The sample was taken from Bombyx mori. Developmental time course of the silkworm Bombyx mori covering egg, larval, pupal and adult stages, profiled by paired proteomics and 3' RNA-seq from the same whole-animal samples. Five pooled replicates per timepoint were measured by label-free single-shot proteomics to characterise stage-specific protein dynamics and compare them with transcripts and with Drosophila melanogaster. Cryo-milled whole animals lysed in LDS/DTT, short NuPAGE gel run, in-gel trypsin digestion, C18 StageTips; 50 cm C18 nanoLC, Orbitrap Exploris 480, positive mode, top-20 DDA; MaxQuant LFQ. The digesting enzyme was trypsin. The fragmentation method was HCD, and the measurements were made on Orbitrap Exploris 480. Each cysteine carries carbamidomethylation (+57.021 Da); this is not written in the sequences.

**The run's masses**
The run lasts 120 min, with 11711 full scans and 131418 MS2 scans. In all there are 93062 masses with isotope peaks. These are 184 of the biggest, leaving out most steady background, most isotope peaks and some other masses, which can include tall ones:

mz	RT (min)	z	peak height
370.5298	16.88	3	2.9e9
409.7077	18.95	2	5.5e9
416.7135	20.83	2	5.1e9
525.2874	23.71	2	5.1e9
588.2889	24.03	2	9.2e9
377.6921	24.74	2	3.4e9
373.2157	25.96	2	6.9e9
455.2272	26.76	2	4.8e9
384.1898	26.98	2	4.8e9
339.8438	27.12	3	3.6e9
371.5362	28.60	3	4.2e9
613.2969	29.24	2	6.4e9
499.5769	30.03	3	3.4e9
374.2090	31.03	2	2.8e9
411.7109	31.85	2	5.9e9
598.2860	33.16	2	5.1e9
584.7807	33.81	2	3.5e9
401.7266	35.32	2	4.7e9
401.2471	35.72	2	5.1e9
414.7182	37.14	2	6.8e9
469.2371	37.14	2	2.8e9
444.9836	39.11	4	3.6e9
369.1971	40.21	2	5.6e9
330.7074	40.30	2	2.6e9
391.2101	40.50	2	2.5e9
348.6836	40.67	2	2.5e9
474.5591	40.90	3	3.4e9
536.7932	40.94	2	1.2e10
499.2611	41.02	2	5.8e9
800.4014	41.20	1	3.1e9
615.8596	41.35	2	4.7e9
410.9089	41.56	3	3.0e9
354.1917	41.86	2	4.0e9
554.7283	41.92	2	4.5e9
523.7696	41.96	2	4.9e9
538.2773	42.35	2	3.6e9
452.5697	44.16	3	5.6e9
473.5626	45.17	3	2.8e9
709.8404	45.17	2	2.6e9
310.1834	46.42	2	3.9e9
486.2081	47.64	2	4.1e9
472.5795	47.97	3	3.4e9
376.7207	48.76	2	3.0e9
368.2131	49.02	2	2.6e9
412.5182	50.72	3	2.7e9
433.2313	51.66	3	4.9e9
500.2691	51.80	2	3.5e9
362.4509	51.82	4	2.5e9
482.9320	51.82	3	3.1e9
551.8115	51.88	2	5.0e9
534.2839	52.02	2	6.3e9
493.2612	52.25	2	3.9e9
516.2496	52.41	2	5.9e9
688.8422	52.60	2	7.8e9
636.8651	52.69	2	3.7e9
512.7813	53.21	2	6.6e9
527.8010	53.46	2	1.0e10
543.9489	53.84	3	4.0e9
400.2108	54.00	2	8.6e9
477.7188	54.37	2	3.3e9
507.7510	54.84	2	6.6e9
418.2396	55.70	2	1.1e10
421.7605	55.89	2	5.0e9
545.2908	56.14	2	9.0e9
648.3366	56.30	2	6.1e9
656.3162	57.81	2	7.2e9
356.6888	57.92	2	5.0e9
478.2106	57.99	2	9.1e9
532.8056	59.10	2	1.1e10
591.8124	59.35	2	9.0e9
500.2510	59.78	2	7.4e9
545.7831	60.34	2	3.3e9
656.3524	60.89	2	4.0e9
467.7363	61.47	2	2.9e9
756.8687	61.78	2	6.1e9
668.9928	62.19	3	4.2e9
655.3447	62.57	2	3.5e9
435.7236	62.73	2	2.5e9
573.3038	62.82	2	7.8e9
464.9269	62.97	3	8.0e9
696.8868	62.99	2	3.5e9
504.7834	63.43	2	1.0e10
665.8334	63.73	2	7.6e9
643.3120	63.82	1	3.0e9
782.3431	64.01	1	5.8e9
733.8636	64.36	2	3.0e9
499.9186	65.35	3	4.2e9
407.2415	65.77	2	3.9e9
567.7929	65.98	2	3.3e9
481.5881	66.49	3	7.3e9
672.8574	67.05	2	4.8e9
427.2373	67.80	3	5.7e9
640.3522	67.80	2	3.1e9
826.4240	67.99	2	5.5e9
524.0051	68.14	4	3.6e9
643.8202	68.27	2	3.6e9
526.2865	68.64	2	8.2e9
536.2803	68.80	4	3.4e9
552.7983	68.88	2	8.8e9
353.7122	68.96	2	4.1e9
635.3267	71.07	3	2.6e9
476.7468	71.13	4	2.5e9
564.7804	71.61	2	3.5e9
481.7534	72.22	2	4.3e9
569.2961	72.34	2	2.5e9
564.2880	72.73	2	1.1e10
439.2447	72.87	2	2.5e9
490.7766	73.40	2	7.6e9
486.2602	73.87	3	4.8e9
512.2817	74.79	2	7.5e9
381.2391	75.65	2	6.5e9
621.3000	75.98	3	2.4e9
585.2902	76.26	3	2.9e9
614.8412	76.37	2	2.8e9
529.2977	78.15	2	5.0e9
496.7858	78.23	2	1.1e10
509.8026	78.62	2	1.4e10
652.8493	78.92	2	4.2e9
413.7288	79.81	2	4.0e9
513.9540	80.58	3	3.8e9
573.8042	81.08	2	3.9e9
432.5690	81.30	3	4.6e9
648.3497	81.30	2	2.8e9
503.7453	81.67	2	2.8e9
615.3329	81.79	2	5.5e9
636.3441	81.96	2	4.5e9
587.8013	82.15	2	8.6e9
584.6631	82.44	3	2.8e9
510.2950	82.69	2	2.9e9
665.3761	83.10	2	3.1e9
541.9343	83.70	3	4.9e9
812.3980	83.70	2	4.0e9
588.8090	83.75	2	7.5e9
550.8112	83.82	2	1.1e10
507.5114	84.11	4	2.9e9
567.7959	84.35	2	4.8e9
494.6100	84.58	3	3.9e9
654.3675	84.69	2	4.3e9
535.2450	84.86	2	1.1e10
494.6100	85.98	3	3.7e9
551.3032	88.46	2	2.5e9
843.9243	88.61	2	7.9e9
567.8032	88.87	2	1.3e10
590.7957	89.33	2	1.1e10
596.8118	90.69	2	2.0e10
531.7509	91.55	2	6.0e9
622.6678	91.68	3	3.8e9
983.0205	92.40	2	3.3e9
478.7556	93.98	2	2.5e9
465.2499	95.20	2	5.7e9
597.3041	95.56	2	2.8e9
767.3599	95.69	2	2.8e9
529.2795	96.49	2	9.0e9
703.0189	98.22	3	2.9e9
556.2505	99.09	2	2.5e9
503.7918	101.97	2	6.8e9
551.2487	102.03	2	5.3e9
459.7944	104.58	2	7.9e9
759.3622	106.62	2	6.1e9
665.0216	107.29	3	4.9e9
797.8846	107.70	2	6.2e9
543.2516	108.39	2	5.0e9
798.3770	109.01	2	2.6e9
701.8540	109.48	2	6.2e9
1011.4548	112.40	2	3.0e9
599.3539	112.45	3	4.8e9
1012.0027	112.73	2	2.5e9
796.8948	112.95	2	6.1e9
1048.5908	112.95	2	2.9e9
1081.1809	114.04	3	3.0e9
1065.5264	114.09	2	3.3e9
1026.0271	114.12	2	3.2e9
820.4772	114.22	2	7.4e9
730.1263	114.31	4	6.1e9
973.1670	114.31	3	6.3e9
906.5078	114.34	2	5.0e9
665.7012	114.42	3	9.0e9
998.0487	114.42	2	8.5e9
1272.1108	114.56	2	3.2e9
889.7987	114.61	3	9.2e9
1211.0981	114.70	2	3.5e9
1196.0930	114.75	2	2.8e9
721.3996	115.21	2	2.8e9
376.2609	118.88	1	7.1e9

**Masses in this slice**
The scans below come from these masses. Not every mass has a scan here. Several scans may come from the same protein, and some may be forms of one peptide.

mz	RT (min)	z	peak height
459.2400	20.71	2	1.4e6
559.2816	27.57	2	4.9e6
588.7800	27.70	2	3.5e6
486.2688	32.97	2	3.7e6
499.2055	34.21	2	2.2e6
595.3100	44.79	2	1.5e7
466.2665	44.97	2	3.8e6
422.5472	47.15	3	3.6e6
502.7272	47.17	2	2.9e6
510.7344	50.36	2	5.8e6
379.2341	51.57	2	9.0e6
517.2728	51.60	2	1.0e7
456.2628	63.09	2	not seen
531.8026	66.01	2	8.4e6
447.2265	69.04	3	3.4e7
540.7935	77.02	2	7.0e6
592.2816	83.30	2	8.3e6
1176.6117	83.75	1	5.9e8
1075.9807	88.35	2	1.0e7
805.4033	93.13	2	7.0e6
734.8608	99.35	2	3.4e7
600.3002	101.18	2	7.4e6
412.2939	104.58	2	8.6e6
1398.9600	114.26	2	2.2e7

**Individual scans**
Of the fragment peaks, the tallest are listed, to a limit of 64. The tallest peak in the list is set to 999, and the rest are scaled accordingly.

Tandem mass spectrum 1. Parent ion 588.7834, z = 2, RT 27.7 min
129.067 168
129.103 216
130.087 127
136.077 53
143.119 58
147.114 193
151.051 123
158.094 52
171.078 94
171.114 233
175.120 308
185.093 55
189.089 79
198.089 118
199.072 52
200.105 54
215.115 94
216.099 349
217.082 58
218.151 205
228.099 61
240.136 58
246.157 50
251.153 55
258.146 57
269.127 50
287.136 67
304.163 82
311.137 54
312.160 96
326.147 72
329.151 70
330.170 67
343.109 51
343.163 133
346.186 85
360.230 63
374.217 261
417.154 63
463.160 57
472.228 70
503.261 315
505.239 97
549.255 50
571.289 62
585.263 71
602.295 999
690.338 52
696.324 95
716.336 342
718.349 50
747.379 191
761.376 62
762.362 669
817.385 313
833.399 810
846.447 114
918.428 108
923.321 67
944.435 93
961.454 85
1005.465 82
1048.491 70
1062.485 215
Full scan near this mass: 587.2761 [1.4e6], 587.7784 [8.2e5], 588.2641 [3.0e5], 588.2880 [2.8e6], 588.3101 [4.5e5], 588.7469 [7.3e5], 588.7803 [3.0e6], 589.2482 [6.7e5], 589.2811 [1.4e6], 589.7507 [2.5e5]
Proposed sequence: GASQACVEGAAR (90%)
Fragment assignments:
b2: 129.067
y1-NH3: 158.094
y1: 175.120
b3-H2O: 198.089
internal GAA: 200.105
b3: 216.099
y2: 246.157
internal ASQ-H2O: 269.127
internal ASQ: 287.136
b4-H2O: 326.147
internal EGAA: 329.151
y4: 374.217
y9-H2O^2: 472.228
y5: 503.261
y7: 762.362
y8: 833.399
y9-NH3: 944.435
y9: 961.454
y10: 1048.491
Another precursor seems to contribute: LGSTTNPSNER/2 at m/z 588.29, with b2 171.114, b3 258.146, y2 304.163, y4 505.239, y5 602.295, y6 716.336, y7 817.385, y8 918.428, y9 1005.465, y10 1062.485

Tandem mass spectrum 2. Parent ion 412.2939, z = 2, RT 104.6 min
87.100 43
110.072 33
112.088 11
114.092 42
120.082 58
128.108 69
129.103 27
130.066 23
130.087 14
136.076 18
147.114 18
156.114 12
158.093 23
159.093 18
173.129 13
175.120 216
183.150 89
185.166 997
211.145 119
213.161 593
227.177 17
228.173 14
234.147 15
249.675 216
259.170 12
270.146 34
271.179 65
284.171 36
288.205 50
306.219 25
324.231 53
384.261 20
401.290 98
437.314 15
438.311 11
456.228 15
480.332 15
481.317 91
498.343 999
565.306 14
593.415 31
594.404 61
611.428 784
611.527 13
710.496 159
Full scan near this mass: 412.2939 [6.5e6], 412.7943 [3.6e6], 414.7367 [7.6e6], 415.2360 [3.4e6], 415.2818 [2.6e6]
Proposed sequence: LVLPLLR (99%)
Fragment assignments:
imm(R-NH3): 112.088
y1-NH3: 158.093
y1: 175.120
internal LP-CO: 183.150
a2: 185.166
internal LP: 211.145
b2: 213.161
internal LL: 227.177
y4^2: 249.675
y2-NH3: 271.179
y2: 288.205
y5^2: 306.219
internal LPL: 324.231
y3-NH3: 384.261
y3: 401.290
internal LPLL: 437.314
y4-H2O: 480.332
y4-NH3: 481.317
y4: 498.343
y5-NH3: 594.404
y5: 611.428
y6: 710.496

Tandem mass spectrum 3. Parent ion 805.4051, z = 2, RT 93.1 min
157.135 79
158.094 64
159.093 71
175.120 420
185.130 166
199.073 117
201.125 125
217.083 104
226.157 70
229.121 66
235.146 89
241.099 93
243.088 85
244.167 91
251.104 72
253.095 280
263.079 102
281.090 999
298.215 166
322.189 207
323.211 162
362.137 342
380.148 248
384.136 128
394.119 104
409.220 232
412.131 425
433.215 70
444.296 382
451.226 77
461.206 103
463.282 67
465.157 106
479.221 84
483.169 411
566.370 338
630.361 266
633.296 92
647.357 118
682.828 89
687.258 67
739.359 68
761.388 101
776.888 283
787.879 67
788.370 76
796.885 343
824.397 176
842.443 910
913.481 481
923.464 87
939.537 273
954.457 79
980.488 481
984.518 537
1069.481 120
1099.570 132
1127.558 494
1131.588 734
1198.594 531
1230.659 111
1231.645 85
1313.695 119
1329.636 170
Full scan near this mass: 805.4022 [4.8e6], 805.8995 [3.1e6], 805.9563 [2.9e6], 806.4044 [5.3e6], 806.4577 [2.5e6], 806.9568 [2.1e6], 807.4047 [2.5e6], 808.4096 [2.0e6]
Proposed sequence: ESYVFAAPDADGVIR (99%)
Fragment assignments:
y1-NH3: 158.094
y1: 175.120
b2-H2O: 199.073
b2: 217.083
b3-H2O: 362.137
b3: 380.148
y4: 444.296
a4: 451.226
b4-H2O: 461.206
b4: 479.221
y6: 630.361
parent-NH3^2: 796.885
y8: 842.443
y9: 913.481
y10: 984.518
y11: 1131.588
y12: 1230.659

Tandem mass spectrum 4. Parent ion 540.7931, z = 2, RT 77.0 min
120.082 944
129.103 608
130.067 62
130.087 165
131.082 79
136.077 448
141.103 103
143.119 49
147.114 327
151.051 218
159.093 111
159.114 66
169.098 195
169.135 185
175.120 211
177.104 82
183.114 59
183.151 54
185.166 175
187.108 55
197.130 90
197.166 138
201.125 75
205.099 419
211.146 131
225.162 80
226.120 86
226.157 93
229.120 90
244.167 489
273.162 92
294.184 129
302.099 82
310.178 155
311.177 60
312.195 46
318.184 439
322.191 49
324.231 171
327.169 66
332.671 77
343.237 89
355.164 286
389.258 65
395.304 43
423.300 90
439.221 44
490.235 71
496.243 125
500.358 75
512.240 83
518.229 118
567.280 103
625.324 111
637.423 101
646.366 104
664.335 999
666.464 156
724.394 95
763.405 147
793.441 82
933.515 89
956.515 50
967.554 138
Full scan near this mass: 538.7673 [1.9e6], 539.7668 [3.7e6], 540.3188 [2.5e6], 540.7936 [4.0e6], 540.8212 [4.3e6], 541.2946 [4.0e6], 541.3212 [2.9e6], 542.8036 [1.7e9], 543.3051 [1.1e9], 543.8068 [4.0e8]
Proposed sequence: FGLVPAGEYK (99%)
Fragment assignments:
imm(F): 120.082
y1-H2O: 129.103
y1-NH3: 130.087
imm(Y): 136.077
internal PA-CO: 141.103
y1: 147.114
internal PA: 169.098
internal VP-CO: 169.135
a2: 177.104
internal VP: 197.130
b2: 205.099
internal PAG: 226.120
y2: 310.178
b3: 318.184
y6^2: 332.671
internal PAGE: 355.164
y3: 439.221
y4: 496.243
internal PAGEY: 518.229
y5: 567.280
y6: 664.335
y7: 763.405
y9: 933.515

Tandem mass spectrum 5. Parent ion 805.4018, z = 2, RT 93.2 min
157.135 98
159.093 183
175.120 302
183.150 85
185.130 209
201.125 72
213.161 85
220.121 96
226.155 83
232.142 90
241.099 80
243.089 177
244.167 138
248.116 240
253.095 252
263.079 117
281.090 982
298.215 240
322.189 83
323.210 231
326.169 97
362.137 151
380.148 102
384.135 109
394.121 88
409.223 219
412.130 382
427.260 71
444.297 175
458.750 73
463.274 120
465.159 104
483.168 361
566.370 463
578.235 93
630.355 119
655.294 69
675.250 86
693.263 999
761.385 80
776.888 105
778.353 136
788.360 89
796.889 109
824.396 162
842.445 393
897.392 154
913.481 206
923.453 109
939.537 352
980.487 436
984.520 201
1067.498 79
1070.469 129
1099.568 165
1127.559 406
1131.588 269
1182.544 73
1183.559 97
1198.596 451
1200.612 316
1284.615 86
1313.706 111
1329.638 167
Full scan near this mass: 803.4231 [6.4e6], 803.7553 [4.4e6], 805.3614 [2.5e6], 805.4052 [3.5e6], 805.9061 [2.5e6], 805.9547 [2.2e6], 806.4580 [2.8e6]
The same precursor as scan 3 and at about the same time. Recurring here: scan 3's b3, y1, y4, y6, y8, y9, y10 and y11.
Proposed sequence: ESYVFAAPDADGVIR (99%)
Fragment assignments:
y1: 175.120
b3-H2O: 362.137
b3: 380.148
y4: 444.297
y6: 630.355
parent-NH3^2: 796.889
y8: 842.445
y9: 913.481
y10: 984.520
y11: 1131.588

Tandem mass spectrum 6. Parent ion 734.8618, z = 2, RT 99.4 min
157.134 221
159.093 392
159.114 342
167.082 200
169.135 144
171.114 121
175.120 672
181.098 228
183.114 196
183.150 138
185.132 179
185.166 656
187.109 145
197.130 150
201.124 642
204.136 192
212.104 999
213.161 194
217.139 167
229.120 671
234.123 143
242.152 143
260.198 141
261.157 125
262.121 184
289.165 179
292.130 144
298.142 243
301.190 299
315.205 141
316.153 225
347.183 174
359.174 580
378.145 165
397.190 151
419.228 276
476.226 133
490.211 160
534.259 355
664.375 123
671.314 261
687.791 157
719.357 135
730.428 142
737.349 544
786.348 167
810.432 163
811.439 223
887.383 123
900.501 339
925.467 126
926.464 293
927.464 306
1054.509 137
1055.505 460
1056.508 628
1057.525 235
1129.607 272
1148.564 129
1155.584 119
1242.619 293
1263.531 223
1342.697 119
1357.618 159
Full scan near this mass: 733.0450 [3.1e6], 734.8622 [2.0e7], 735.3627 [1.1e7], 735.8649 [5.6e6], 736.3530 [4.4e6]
Proposed sequence: LDSVEDFNNFIR (99%)
Fragment assignments:
y1: 175.120
a2: 201.124
b2: 229.120
b3-H2O: 298.142
b3: 316.153
y6: 810.432
y7: 925.467
y8: 1054.509

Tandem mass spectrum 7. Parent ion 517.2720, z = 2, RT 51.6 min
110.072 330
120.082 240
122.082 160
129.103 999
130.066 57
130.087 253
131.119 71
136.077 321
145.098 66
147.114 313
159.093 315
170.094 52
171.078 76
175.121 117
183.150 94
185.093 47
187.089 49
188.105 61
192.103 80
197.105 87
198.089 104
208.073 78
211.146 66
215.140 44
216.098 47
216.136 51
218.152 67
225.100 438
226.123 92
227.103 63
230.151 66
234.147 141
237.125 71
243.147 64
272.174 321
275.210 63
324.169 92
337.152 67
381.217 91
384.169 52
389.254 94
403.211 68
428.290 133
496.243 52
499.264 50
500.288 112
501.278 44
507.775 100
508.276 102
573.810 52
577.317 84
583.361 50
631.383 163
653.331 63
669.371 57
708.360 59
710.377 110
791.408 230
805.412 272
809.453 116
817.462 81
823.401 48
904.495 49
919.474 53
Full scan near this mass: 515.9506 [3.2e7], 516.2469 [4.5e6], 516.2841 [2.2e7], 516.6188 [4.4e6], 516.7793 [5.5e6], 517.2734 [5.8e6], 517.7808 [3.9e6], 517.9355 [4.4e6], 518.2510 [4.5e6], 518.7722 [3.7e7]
Proposed sequence: SHVTLDFSK (99%)
Fragment assignments:
imm(H): 110.072
imm(F): 120.082
y1-H2O: 129.103
y1-NH3: 130.087
y1: 147.114
a2: 197.105
y2-H2O: 216.136
b2: 225.100
y2: 234.147
b3: 324.169
y3: 381.217
y4: 496.243
b6: 653.331
y6: 710.377
y7: 809.453

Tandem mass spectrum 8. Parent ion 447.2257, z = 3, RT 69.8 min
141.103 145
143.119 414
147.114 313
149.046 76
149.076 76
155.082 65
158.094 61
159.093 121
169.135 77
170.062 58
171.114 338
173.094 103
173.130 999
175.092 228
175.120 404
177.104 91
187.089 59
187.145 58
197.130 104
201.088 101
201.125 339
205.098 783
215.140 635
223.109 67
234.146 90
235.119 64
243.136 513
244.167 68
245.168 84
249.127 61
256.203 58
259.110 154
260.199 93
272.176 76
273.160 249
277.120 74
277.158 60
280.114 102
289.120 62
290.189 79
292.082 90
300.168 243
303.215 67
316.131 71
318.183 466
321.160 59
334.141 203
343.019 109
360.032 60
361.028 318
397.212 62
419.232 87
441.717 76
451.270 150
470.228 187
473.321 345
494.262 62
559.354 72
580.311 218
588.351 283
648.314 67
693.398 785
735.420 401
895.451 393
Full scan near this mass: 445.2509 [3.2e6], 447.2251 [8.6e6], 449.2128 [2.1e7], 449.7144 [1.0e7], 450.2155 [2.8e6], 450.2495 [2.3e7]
Proposed sequence: LEAMCFDGIKR (99%)
Fragment assignments:
y1-NH3: 158.094
y1: 175.120
a2: 215.140
b2: 243.136
y2: 303.215
y4: 473.321
y5: 588.351
y6: 735.420
y7: 895.451

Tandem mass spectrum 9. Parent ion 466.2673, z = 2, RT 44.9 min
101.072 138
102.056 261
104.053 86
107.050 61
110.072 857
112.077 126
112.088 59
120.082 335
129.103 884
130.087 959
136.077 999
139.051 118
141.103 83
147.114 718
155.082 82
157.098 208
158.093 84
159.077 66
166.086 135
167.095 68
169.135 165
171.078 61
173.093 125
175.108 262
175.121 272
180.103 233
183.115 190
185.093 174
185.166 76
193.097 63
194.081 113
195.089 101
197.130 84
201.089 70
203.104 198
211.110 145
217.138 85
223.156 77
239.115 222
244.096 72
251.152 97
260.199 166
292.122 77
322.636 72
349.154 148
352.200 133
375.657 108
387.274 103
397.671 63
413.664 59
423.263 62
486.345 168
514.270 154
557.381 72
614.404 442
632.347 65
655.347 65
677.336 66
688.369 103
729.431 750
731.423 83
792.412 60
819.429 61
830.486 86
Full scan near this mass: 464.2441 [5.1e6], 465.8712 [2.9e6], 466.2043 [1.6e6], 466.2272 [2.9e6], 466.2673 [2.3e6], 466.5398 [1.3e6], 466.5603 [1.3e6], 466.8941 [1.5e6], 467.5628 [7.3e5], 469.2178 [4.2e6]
Proposed sequence: TTDGAVLVR (99%)
Fragment assignments:
imm(R-NH3): 112.088
y1-NH3: 158.093
a2: 175.108
y1: 175.121
b2-H2O: 185.093
b2: 203.104
internal DGA: 244.096
y3: 387.274
y4: 486.345
y5: 557.381
y6: 614.404
y7: 729.431
y8: 830.486

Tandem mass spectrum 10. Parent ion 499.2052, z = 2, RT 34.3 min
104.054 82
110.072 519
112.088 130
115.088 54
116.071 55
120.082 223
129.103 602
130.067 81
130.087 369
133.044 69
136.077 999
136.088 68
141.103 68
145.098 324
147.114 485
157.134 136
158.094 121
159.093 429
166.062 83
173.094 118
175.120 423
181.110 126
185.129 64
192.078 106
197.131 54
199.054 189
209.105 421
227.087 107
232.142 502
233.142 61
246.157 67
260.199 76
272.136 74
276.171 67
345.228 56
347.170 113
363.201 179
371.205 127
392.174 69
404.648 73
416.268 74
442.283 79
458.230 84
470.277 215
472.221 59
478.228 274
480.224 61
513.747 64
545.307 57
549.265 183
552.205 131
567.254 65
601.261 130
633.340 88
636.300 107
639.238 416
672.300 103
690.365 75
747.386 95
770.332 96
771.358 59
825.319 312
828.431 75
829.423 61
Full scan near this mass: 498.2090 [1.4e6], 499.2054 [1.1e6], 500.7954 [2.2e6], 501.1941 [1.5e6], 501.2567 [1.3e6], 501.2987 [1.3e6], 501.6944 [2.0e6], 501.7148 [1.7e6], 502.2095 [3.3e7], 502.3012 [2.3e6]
Proposed sequence: TAWSCCGR (99%)
Fragment assignments:
imm(R-NH3): 112.088
imm(C(cam)): 133.044
a2: 145.098
y1-NH3: 158.094
imm(W): 159.093
b2: 173.094
y1: 175.120
y2: 232.142
y3: 392.174
y6-NH3^2: 404.648
y4: 552.205
y5: 639.238
y6: 825.319
Another precursor seems to contribute: DRVVYGGNSADSTR/3 at m/z 499.58, with b2 272.136, y2 276.171, y3 363.201, b3 371.205, b4 470.277, y4 478.228, y5 549.265, b5 633.340, y6 636.300, b6 690.365, b7 747.386

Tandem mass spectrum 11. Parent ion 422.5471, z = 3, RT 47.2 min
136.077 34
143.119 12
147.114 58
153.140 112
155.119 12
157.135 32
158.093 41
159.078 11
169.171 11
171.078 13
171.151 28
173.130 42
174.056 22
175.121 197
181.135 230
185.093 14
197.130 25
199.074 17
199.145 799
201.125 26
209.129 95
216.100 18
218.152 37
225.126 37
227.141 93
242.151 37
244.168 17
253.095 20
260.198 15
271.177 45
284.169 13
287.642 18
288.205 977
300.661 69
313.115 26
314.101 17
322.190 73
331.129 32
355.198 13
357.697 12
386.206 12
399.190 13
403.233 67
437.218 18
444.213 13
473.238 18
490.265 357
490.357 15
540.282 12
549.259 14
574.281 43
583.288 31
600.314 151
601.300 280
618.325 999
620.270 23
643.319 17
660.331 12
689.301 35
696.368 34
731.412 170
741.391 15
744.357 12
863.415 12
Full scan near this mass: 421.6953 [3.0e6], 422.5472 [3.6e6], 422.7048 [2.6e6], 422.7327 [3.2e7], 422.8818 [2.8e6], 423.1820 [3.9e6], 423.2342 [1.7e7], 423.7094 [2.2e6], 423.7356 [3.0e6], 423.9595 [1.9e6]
Proposed sequence: no peptide assigned

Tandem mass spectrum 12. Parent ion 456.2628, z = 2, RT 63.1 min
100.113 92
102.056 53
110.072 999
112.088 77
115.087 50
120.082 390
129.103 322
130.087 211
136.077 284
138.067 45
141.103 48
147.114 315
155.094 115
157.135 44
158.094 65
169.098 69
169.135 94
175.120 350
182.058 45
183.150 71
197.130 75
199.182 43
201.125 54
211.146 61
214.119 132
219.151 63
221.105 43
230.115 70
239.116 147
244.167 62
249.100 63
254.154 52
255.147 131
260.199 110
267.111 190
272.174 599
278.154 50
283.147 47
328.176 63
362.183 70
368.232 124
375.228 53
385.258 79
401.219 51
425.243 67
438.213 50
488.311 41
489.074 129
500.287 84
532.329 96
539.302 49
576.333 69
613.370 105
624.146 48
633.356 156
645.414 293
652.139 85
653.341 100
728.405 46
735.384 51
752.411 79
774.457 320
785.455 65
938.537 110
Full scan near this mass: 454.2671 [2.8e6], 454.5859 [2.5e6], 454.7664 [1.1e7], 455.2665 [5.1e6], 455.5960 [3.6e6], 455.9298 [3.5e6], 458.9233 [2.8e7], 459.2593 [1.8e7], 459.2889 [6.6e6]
Proposed sequence: HELFPIR (98%)
Fragment assignments:
imm(E): 102.056
imm(H): 110.072
imm(R-NH3): 112.088
imm(F): 120.082
y1-NH3: 158.094
y1: 175.120
a2: 239.116
b2-H2O: 249.100
b2: 267.111
b3-H2O: 362.183
y3-NH3: 368.232
y3: 385.258
y4: 532.329
y5: 645.414
y6: 774.457
Another precursor seems to contribute: VNGRPLDLVEPR/3 at m/z 455.60, with b2 214.119, y2 272.174, y3 401.219, y4 500.287, y5 613.370, b7 752.411, y8 938.537

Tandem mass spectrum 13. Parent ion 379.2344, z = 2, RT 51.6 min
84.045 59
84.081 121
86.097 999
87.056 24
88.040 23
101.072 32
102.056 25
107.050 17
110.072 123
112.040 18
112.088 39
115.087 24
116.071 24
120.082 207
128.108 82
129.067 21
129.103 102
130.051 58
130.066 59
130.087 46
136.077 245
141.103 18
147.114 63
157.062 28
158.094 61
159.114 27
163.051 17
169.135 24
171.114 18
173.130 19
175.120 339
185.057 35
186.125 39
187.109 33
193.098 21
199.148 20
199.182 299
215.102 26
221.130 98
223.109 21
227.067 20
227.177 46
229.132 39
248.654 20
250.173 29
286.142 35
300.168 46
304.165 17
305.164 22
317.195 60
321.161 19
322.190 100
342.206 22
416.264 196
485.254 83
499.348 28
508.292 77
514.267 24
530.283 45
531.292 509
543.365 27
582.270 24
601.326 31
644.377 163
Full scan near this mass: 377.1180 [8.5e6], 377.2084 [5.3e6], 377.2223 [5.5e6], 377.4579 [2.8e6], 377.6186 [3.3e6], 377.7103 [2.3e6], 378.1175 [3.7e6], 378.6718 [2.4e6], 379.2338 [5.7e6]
Proposed sequence: LLDVAAR (99%)
Fragment assignments:
imm(L/I): 86.097
imm(D): 88.040
imm(R-NH3): 112.088
y1-NH3: 158.094
internal VA: 171.114
y1: 175.120
internal DV-CO: 187.109
a2: 199.182
internal DV: 215.102
b2: 227.177
y2-NH3: 229.132
internal DVA: 286.142
y3-NH3: 300.168
y3: 317.195
b3: 342.206
y4: 416.264
y5-NH3: 514.267
y5: 531.292
y6: 644.377

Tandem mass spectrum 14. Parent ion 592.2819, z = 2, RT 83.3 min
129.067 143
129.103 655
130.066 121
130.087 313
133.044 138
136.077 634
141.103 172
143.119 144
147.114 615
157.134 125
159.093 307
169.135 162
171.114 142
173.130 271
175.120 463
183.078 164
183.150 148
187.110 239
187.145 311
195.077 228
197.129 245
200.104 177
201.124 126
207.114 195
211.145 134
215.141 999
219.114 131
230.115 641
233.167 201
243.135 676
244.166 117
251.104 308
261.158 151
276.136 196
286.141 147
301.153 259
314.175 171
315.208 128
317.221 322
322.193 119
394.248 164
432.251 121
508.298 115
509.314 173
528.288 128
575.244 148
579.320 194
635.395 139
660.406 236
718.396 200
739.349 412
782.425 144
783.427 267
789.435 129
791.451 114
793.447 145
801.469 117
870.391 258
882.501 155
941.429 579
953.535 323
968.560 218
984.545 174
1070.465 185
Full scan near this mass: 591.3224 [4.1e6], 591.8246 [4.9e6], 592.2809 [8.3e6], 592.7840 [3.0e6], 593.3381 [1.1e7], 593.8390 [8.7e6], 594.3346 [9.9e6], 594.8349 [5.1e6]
Relative to scan 8, this peptide measures about 156.11 Da lighter. The peaks in common include that scan's b2. Shifted by that mass: that scan's y2 to 147.114 (y1 here), y4 to 317.221 (y3 here), y5 to 432.251 (y4 here), y6 to 579.320 (y5 here), y7 to 739.349 (y6 here).
Proposed sequence: LEAMCFDGIK (99%)
Fragment assignments:
y1-H2O: 129.103
y1-NH3: 130.087
imm(C(cam)): 133.044
y1: 147.114
a2: 215.141
b2: 243.135
internal DGI: 286.141
b3: 314.175
y3: 317.221
y4: 432.251
y5: 579.320
y6: 739.349
y7: 870.391
y8: 941.429
y9: 1070.465

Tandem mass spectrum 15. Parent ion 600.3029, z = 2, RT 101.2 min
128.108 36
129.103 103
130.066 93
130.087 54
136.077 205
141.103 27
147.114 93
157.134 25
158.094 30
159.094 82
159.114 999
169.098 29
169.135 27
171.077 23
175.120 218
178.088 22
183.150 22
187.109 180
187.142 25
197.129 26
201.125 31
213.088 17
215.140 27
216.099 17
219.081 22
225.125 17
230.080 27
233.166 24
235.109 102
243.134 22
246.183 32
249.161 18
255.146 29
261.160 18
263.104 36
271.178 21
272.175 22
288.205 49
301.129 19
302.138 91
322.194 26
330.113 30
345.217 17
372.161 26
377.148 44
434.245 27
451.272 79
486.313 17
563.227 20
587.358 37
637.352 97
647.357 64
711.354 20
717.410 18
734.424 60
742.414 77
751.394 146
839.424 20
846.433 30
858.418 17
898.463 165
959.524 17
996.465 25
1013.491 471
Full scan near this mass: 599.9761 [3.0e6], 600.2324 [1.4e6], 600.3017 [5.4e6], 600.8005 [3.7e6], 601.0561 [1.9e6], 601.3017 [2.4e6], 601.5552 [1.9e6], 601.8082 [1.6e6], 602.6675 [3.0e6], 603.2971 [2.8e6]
Proposed sequence: SVDFNWYIR (90%)
Fragment assignments:
imm(Y): 136.077
y1-NH3: 158.094
imm(W): 159.094
a2: 159.114
b2-H2O: 169.098
y1: 175.120
b2: 187.109
internal DF-CO: 235.109
internal DF: 263.104
y2-NH3: 271.178
y2: 288.205
internal NW: 301.129
b3: 302.138
internal DFN: 377.148
y3-NH3: 434.245
y3: 451.272
internal DFNW: 563.227
y4: 637.352
y5: 751.394
y6: 898.463
y7-NH3: 996.465
y7: 1013.491

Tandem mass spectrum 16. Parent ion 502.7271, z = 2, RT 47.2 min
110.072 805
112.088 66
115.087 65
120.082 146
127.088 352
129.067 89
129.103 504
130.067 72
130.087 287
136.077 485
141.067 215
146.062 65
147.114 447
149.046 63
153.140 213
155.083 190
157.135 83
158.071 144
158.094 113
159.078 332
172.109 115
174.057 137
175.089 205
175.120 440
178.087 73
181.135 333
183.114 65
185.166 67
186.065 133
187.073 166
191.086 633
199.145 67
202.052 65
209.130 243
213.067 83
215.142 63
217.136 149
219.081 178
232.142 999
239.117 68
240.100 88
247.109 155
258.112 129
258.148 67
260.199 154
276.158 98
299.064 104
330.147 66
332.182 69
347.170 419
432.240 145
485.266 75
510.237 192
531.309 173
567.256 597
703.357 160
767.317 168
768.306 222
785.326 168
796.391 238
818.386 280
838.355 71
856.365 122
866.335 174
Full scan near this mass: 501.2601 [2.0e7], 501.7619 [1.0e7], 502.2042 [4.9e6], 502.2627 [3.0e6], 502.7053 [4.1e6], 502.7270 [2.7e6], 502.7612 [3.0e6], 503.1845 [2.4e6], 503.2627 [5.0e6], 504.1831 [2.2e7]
Proposed sequence: GEDGDVWAR (90%)
Fragment assignments:
imm(R-NH3): 112.088
y1-NH3: 158.094
a2: 159.078
y1: 175.120
b2: 187.073
y3: 432.240
y4: 531.309
y6: 703.357
y7: 818.386

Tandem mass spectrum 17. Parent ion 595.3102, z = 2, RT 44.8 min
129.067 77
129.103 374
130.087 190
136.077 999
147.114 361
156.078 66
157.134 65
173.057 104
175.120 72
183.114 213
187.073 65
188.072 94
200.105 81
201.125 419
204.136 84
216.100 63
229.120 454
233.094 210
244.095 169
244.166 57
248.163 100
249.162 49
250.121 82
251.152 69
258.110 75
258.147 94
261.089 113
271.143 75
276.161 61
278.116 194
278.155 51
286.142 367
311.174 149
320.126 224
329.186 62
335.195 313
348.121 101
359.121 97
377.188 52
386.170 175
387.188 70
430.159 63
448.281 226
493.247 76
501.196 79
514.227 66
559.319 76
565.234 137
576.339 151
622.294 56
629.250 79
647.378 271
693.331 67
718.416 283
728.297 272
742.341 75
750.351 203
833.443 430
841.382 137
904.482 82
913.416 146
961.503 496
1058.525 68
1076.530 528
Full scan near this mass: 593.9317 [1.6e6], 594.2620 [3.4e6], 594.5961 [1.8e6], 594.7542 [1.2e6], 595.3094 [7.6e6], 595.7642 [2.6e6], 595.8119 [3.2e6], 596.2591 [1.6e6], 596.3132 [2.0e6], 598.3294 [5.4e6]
Proposed sequence: IDGADAAQISTK (99%)
Fragment assignments:
internal GA: 129.067
y1-H2O: 129.103
y1-NH3: 130.087
y1: 147.114
internal DG: 173.057
internal AD: 187.073
internal AQ: 200.105
a2: 201.125
b2: 229.120
internal DGA: 244.095
y2: 248.163
internal ADA: 258.110
a3: 258.147
internal AAQ: 271.143
b3: 286.142
internal QIS-H2O: 311.174
internal QIS: 329.186
y3: 335.195
internal DGAD: 359.121
internal DAAQ: 386.170
y4: 448.281
y5-NH3: 559.319
y5: 576.339
y6: 647.378
y7: 718.416
b8: 742.341
y8: 833.443
y9: 904.482
y10: 961.503
y11-H2O: 1058.525
y11: 1076.530
Another precursor seems to contribute: YNYGAETNMK/2 at m/z 595.76, with b2 278.116, y2 278.155, y4 493.247, y5 622.294, y6 693.331, y7 750.351, y8 913.416

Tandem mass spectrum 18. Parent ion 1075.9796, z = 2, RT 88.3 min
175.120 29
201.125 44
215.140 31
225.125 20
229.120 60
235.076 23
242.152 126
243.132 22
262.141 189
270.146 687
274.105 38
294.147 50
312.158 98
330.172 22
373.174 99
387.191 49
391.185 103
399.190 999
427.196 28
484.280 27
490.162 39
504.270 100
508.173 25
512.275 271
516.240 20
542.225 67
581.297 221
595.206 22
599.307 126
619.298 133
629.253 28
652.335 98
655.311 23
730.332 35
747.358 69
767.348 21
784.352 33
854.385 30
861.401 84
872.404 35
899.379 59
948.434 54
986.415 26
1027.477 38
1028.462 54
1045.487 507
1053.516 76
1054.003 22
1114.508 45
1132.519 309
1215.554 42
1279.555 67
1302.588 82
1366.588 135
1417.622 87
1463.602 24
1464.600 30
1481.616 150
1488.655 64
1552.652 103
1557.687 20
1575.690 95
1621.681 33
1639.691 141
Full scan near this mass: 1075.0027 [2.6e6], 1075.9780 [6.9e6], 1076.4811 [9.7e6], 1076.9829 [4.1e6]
Proposed sequence: unassigned

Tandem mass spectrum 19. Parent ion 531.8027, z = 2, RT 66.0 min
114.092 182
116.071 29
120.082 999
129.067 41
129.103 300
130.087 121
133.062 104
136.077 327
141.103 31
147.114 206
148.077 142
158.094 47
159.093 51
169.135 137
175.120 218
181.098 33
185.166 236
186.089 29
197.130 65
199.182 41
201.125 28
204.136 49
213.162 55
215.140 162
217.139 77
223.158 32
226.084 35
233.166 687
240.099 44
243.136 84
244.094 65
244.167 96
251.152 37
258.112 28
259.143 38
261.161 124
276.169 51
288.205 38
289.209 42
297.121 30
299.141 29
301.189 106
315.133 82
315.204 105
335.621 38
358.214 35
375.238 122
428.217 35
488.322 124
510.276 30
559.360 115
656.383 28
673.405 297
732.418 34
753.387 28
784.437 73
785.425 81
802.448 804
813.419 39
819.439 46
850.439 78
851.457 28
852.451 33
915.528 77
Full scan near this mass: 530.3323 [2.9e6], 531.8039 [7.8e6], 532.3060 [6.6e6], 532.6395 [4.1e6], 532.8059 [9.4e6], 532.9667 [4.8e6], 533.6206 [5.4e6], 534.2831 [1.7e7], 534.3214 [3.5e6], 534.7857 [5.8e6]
Proposed sequence: FIENAIVTR (99%)
Fragment assignments:
imm(F): 120.082
y1-NH3: 158.094
y1: 175.120
internal IV-CO: 185.166
internal NA: 186.089
internal VT: 201.125
internal IV: 213.162
internal IE-CO: 215.140
internal EN-H2O: 226.084
a2: 233.166
internal IE: 243.136
internal EN: 244.094
y2-NH3: 259.143
b2: 261.161
y2: 276.169
internal ENA-H2O: 297.121
internal ENA: 315.133
y3-NH3: 358.214
y3: 375.238
internal IENA: 428.217
y4: 488.322
y5: 559.360
y6-NH3: 656.383
y6: 673.405
y7-H2O: 784.437
y7-NH3: 785.425
y7: 802.448
y8: 915.528

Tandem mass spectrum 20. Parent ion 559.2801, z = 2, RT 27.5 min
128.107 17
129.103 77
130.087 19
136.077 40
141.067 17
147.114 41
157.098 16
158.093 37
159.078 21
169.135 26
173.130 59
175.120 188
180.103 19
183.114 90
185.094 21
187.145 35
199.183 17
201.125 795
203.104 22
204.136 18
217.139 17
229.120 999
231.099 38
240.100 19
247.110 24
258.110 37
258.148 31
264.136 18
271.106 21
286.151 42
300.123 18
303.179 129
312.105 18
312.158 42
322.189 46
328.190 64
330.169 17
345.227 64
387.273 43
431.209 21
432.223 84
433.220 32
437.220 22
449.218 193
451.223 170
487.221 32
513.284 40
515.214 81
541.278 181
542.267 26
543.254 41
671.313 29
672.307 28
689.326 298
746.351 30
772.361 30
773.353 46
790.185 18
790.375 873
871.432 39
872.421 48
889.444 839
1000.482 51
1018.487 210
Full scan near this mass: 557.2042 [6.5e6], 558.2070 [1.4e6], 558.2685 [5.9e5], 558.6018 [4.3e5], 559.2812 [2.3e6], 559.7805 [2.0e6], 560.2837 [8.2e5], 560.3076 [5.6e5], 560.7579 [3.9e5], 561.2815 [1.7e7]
Proposed sequence: VEVTEQEQR (99%)
Fragment assignments:
y1-NH3: 158.093
y1: 175.120
a2: 201.125
internal TE-CO: 203.104
b2: 229.120
internal TE: 231.099
internal EQ-H2O: 240.100
internal EQ: 258.110
y2-NH3: 286.151
y2: 303.179
internal EVT-H2O: 312.158
b3: 328.190
internal EVT: 330.169
y3: 432.223
internal EQEQ: 515.214
y4-H2O: 542.267
y4-NH3: 543.254
y5-H2O: 671.313
y5: 689.326
y6-H2O: 772.361
y6-NH3: 773.353
y6: 790.375
y7-H2O: 871.432
y7-NH3: 872.421
y7: 889.444
y8-H2O: 1000.482
y8: 1018.487

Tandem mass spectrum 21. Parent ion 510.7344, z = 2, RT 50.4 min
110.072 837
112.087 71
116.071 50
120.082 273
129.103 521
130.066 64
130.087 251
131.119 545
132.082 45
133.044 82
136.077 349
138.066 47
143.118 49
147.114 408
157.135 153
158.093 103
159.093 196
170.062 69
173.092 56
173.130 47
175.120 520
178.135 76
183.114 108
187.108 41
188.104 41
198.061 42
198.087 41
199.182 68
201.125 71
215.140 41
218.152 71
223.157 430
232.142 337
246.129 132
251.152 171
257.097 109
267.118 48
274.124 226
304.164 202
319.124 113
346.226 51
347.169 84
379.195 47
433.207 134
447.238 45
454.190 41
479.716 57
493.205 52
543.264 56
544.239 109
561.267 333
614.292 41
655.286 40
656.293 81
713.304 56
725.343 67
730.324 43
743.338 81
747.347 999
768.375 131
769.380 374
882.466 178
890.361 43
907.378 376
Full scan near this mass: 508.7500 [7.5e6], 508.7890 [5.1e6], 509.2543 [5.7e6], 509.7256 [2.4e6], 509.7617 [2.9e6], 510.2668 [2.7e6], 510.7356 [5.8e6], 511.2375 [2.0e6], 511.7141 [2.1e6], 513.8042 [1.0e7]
Proposed sequence: LCWQEER (99%)
Fragment assignments:
imm(R-NH3): 112.087
imm(C(cam)): 133.044
y1-NH3: 158.093
imm(W): 159.093
y1: 175.120
a2: 246.129
b2: 274.124
y2: 304.164
y3: 433.207
y6^2: 454.190
y4-NH3: 544.239
y4: 561.267
y5-NH3: 730.324
y5: 747.347
y6: 907.378

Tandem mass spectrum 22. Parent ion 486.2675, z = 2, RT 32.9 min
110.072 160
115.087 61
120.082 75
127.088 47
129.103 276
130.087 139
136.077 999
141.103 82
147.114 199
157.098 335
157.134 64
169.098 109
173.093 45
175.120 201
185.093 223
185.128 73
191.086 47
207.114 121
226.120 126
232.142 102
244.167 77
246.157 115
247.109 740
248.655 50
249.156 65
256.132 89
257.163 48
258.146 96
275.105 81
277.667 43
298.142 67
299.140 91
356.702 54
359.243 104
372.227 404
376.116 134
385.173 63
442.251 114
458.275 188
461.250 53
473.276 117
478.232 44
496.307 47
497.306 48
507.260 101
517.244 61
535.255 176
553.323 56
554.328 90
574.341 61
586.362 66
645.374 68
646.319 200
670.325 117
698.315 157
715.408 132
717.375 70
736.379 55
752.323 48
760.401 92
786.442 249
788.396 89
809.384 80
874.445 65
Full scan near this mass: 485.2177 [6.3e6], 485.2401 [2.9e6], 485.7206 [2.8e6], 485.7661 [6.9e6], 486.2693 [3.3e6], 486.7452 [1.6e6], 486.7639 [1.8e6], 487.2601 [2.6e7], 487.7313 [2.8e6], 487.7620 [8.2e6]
Proposed sequence: SPAEITPQK with an M+1 precursor (99%)
Fragment assignments:
y1-H2O: 129.103
y1-NH3: 130.087
y1: 147.114
a2: 157.098
b2: 185.093
b3: 256.132
y2-H2O: 257.163
y2-NH3: 258.146
internal PAE: 298.142
y3: 372.227
b4: 385.173
y8^2: 442.251
y4: 473.276
y5: 586.362
y6: 715.408
y7: 786.442

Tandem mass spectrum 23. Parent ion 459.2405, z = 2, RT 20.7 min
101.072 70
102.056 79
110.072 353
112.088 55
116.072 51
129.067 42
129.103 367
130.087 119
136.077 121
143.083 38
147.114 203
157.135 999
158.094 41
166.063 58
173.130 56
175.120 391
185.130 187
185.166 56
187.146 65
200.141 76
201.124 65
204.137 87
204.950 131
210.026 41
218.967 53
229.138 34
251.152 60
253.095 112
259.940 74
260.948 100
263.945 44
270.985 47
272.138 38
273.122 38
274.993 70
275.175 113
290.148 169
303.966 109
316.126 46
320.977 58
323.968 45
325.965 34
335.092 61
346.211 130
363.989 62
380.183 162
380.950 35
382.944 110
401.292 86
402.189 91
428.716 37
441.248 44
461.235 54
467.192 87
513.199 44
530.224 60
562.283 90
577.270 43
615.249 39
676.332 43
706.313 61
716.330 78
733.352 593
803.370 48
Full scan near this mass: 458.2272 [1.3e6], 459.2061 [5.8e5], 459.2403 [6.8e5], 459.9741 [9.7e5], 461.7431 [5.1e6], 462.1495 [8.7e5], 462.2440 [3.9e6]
Proposed sequence: AIGNTDAAGK (99%)
Fragment assignments:
y1-H2O: 129.103
y1-NH3: 130.087
y1: 147.114
a2: 157.135
b2: 185.130
y2: 204.137
internal GNT: 273.122
y3: 275.175
y4: 346.211
y5: 461.235
y6: 562.283
y7: 676.332
y8-NH3: 716.330
y8: 733.352

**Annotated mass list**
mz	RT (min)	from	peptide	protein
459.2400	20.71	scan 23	AIGNTDAAGK	Nodal modulator 1 (A0A8R2LWA9)
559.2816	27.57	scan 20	VEVTEQEQR	Nodal modulator 1 (A0A8R2LWA9)
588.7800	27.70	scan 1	GASQACVEGAAR	Nodal modulator 1 (A0A8R2LWA9)
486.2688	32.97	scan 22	SPAEITPQK with an M+1 precursor	Glutaredoxin 3 (A0A8R2QS10)
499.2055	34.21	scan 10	TAWSCCGR	Nodal modulator 1 (A0A8R2LWA9)
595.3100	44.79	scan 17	IDGADAAQISTK	Glutaredoxin 3 (A0A8R2QS10)
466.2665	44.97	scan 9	TTDGAVLVR	Nodal modulator 1 (A0A8R2LWA9)
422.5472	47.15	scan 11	not assigned	-
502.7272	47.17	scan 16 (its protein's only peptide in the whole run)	GEDGDVWAR	C2 domain-containing protein (A0A8R2C7J3) (rests on one peptide)
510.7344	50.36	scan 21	LCWQEER	Nodal modulator 1 (A0A8R2LWA9)
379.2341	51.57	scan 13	LLDVAAR	Nodal modulator 1 (A0A8R2LWA9)
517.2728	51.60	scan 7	SHVTLDFSK	Nodal modulator 1 (A0A8R2LWA9)
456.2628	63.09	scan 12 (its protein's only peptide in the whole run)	HELFPIR	Secreted protein acidic and rich in cysteine (Q1HPY3) (rests on one peptide)
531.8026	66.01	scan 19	FIENAIVTR	Ubiquinone biosynthesis protein (A0A8R2C8N0)
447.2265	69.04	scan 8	LEAMCFDGIKR	Eukaryotic translation initiation factor 4C (Q2F5R9)
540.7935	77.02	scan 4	FGLVPAGEYK	Nodal modulator 1 (A0A8R2LWA9)
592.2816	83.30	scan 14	LEAMCFDGIK	Eukaryotic translation initiation factor 4C (Q2F5R9)
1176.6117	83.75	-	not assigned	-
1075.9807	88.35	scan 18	not assigned	-
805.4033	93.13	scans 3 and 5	ESYVFAAPDADGVIR	Nodal modulator 1 (A0A8R2LWA9)
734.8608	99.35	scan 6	LDSVEDFNNFIR	Glutaredoxin 3 (A0A8R2QS10)
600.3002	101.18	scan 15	SVDFNWYIR	Ubiquinone biosynthesis protein (A0A8R2C8N0)
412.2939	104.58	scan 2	LVLPLLR	Nodal modulator 1 (A0A8R2LWA9)
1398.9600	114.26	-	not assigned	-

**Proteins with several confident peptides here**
- Scans 1, 2, 3, 4, 5, 7, 9, 10, 13, 20, 21 and 23: 11 peptides of Nodal modulator 1 (A0A8R2LWA9). These scans cover residues 38-46, 269-278, 346-355, 448-456, 548-561, 602-613, 789-803, 889-896, 991-999 and 1129-1135 of its 1151 residues.
- Scans 6, 17 and 22: 3 peptides of Glutaredoxin 3 (101740651, A0A8R2QS10). These scans cover residues 6-17, 92-103 and 112-120 of its 219 residues.
- Scans 8 and 14: 2 peptides of Eukaryotic translation initiation factor 4C (100101157, Q2F5R9). These scans cover residues 47-57 of its 145 residues.
- Scans 15 and 19: 2 peptides of Ubiquinone biosynthesis protein (A0A8R2C8N0). These scans cover residues 333-341 and 387-395 of its 468 residues.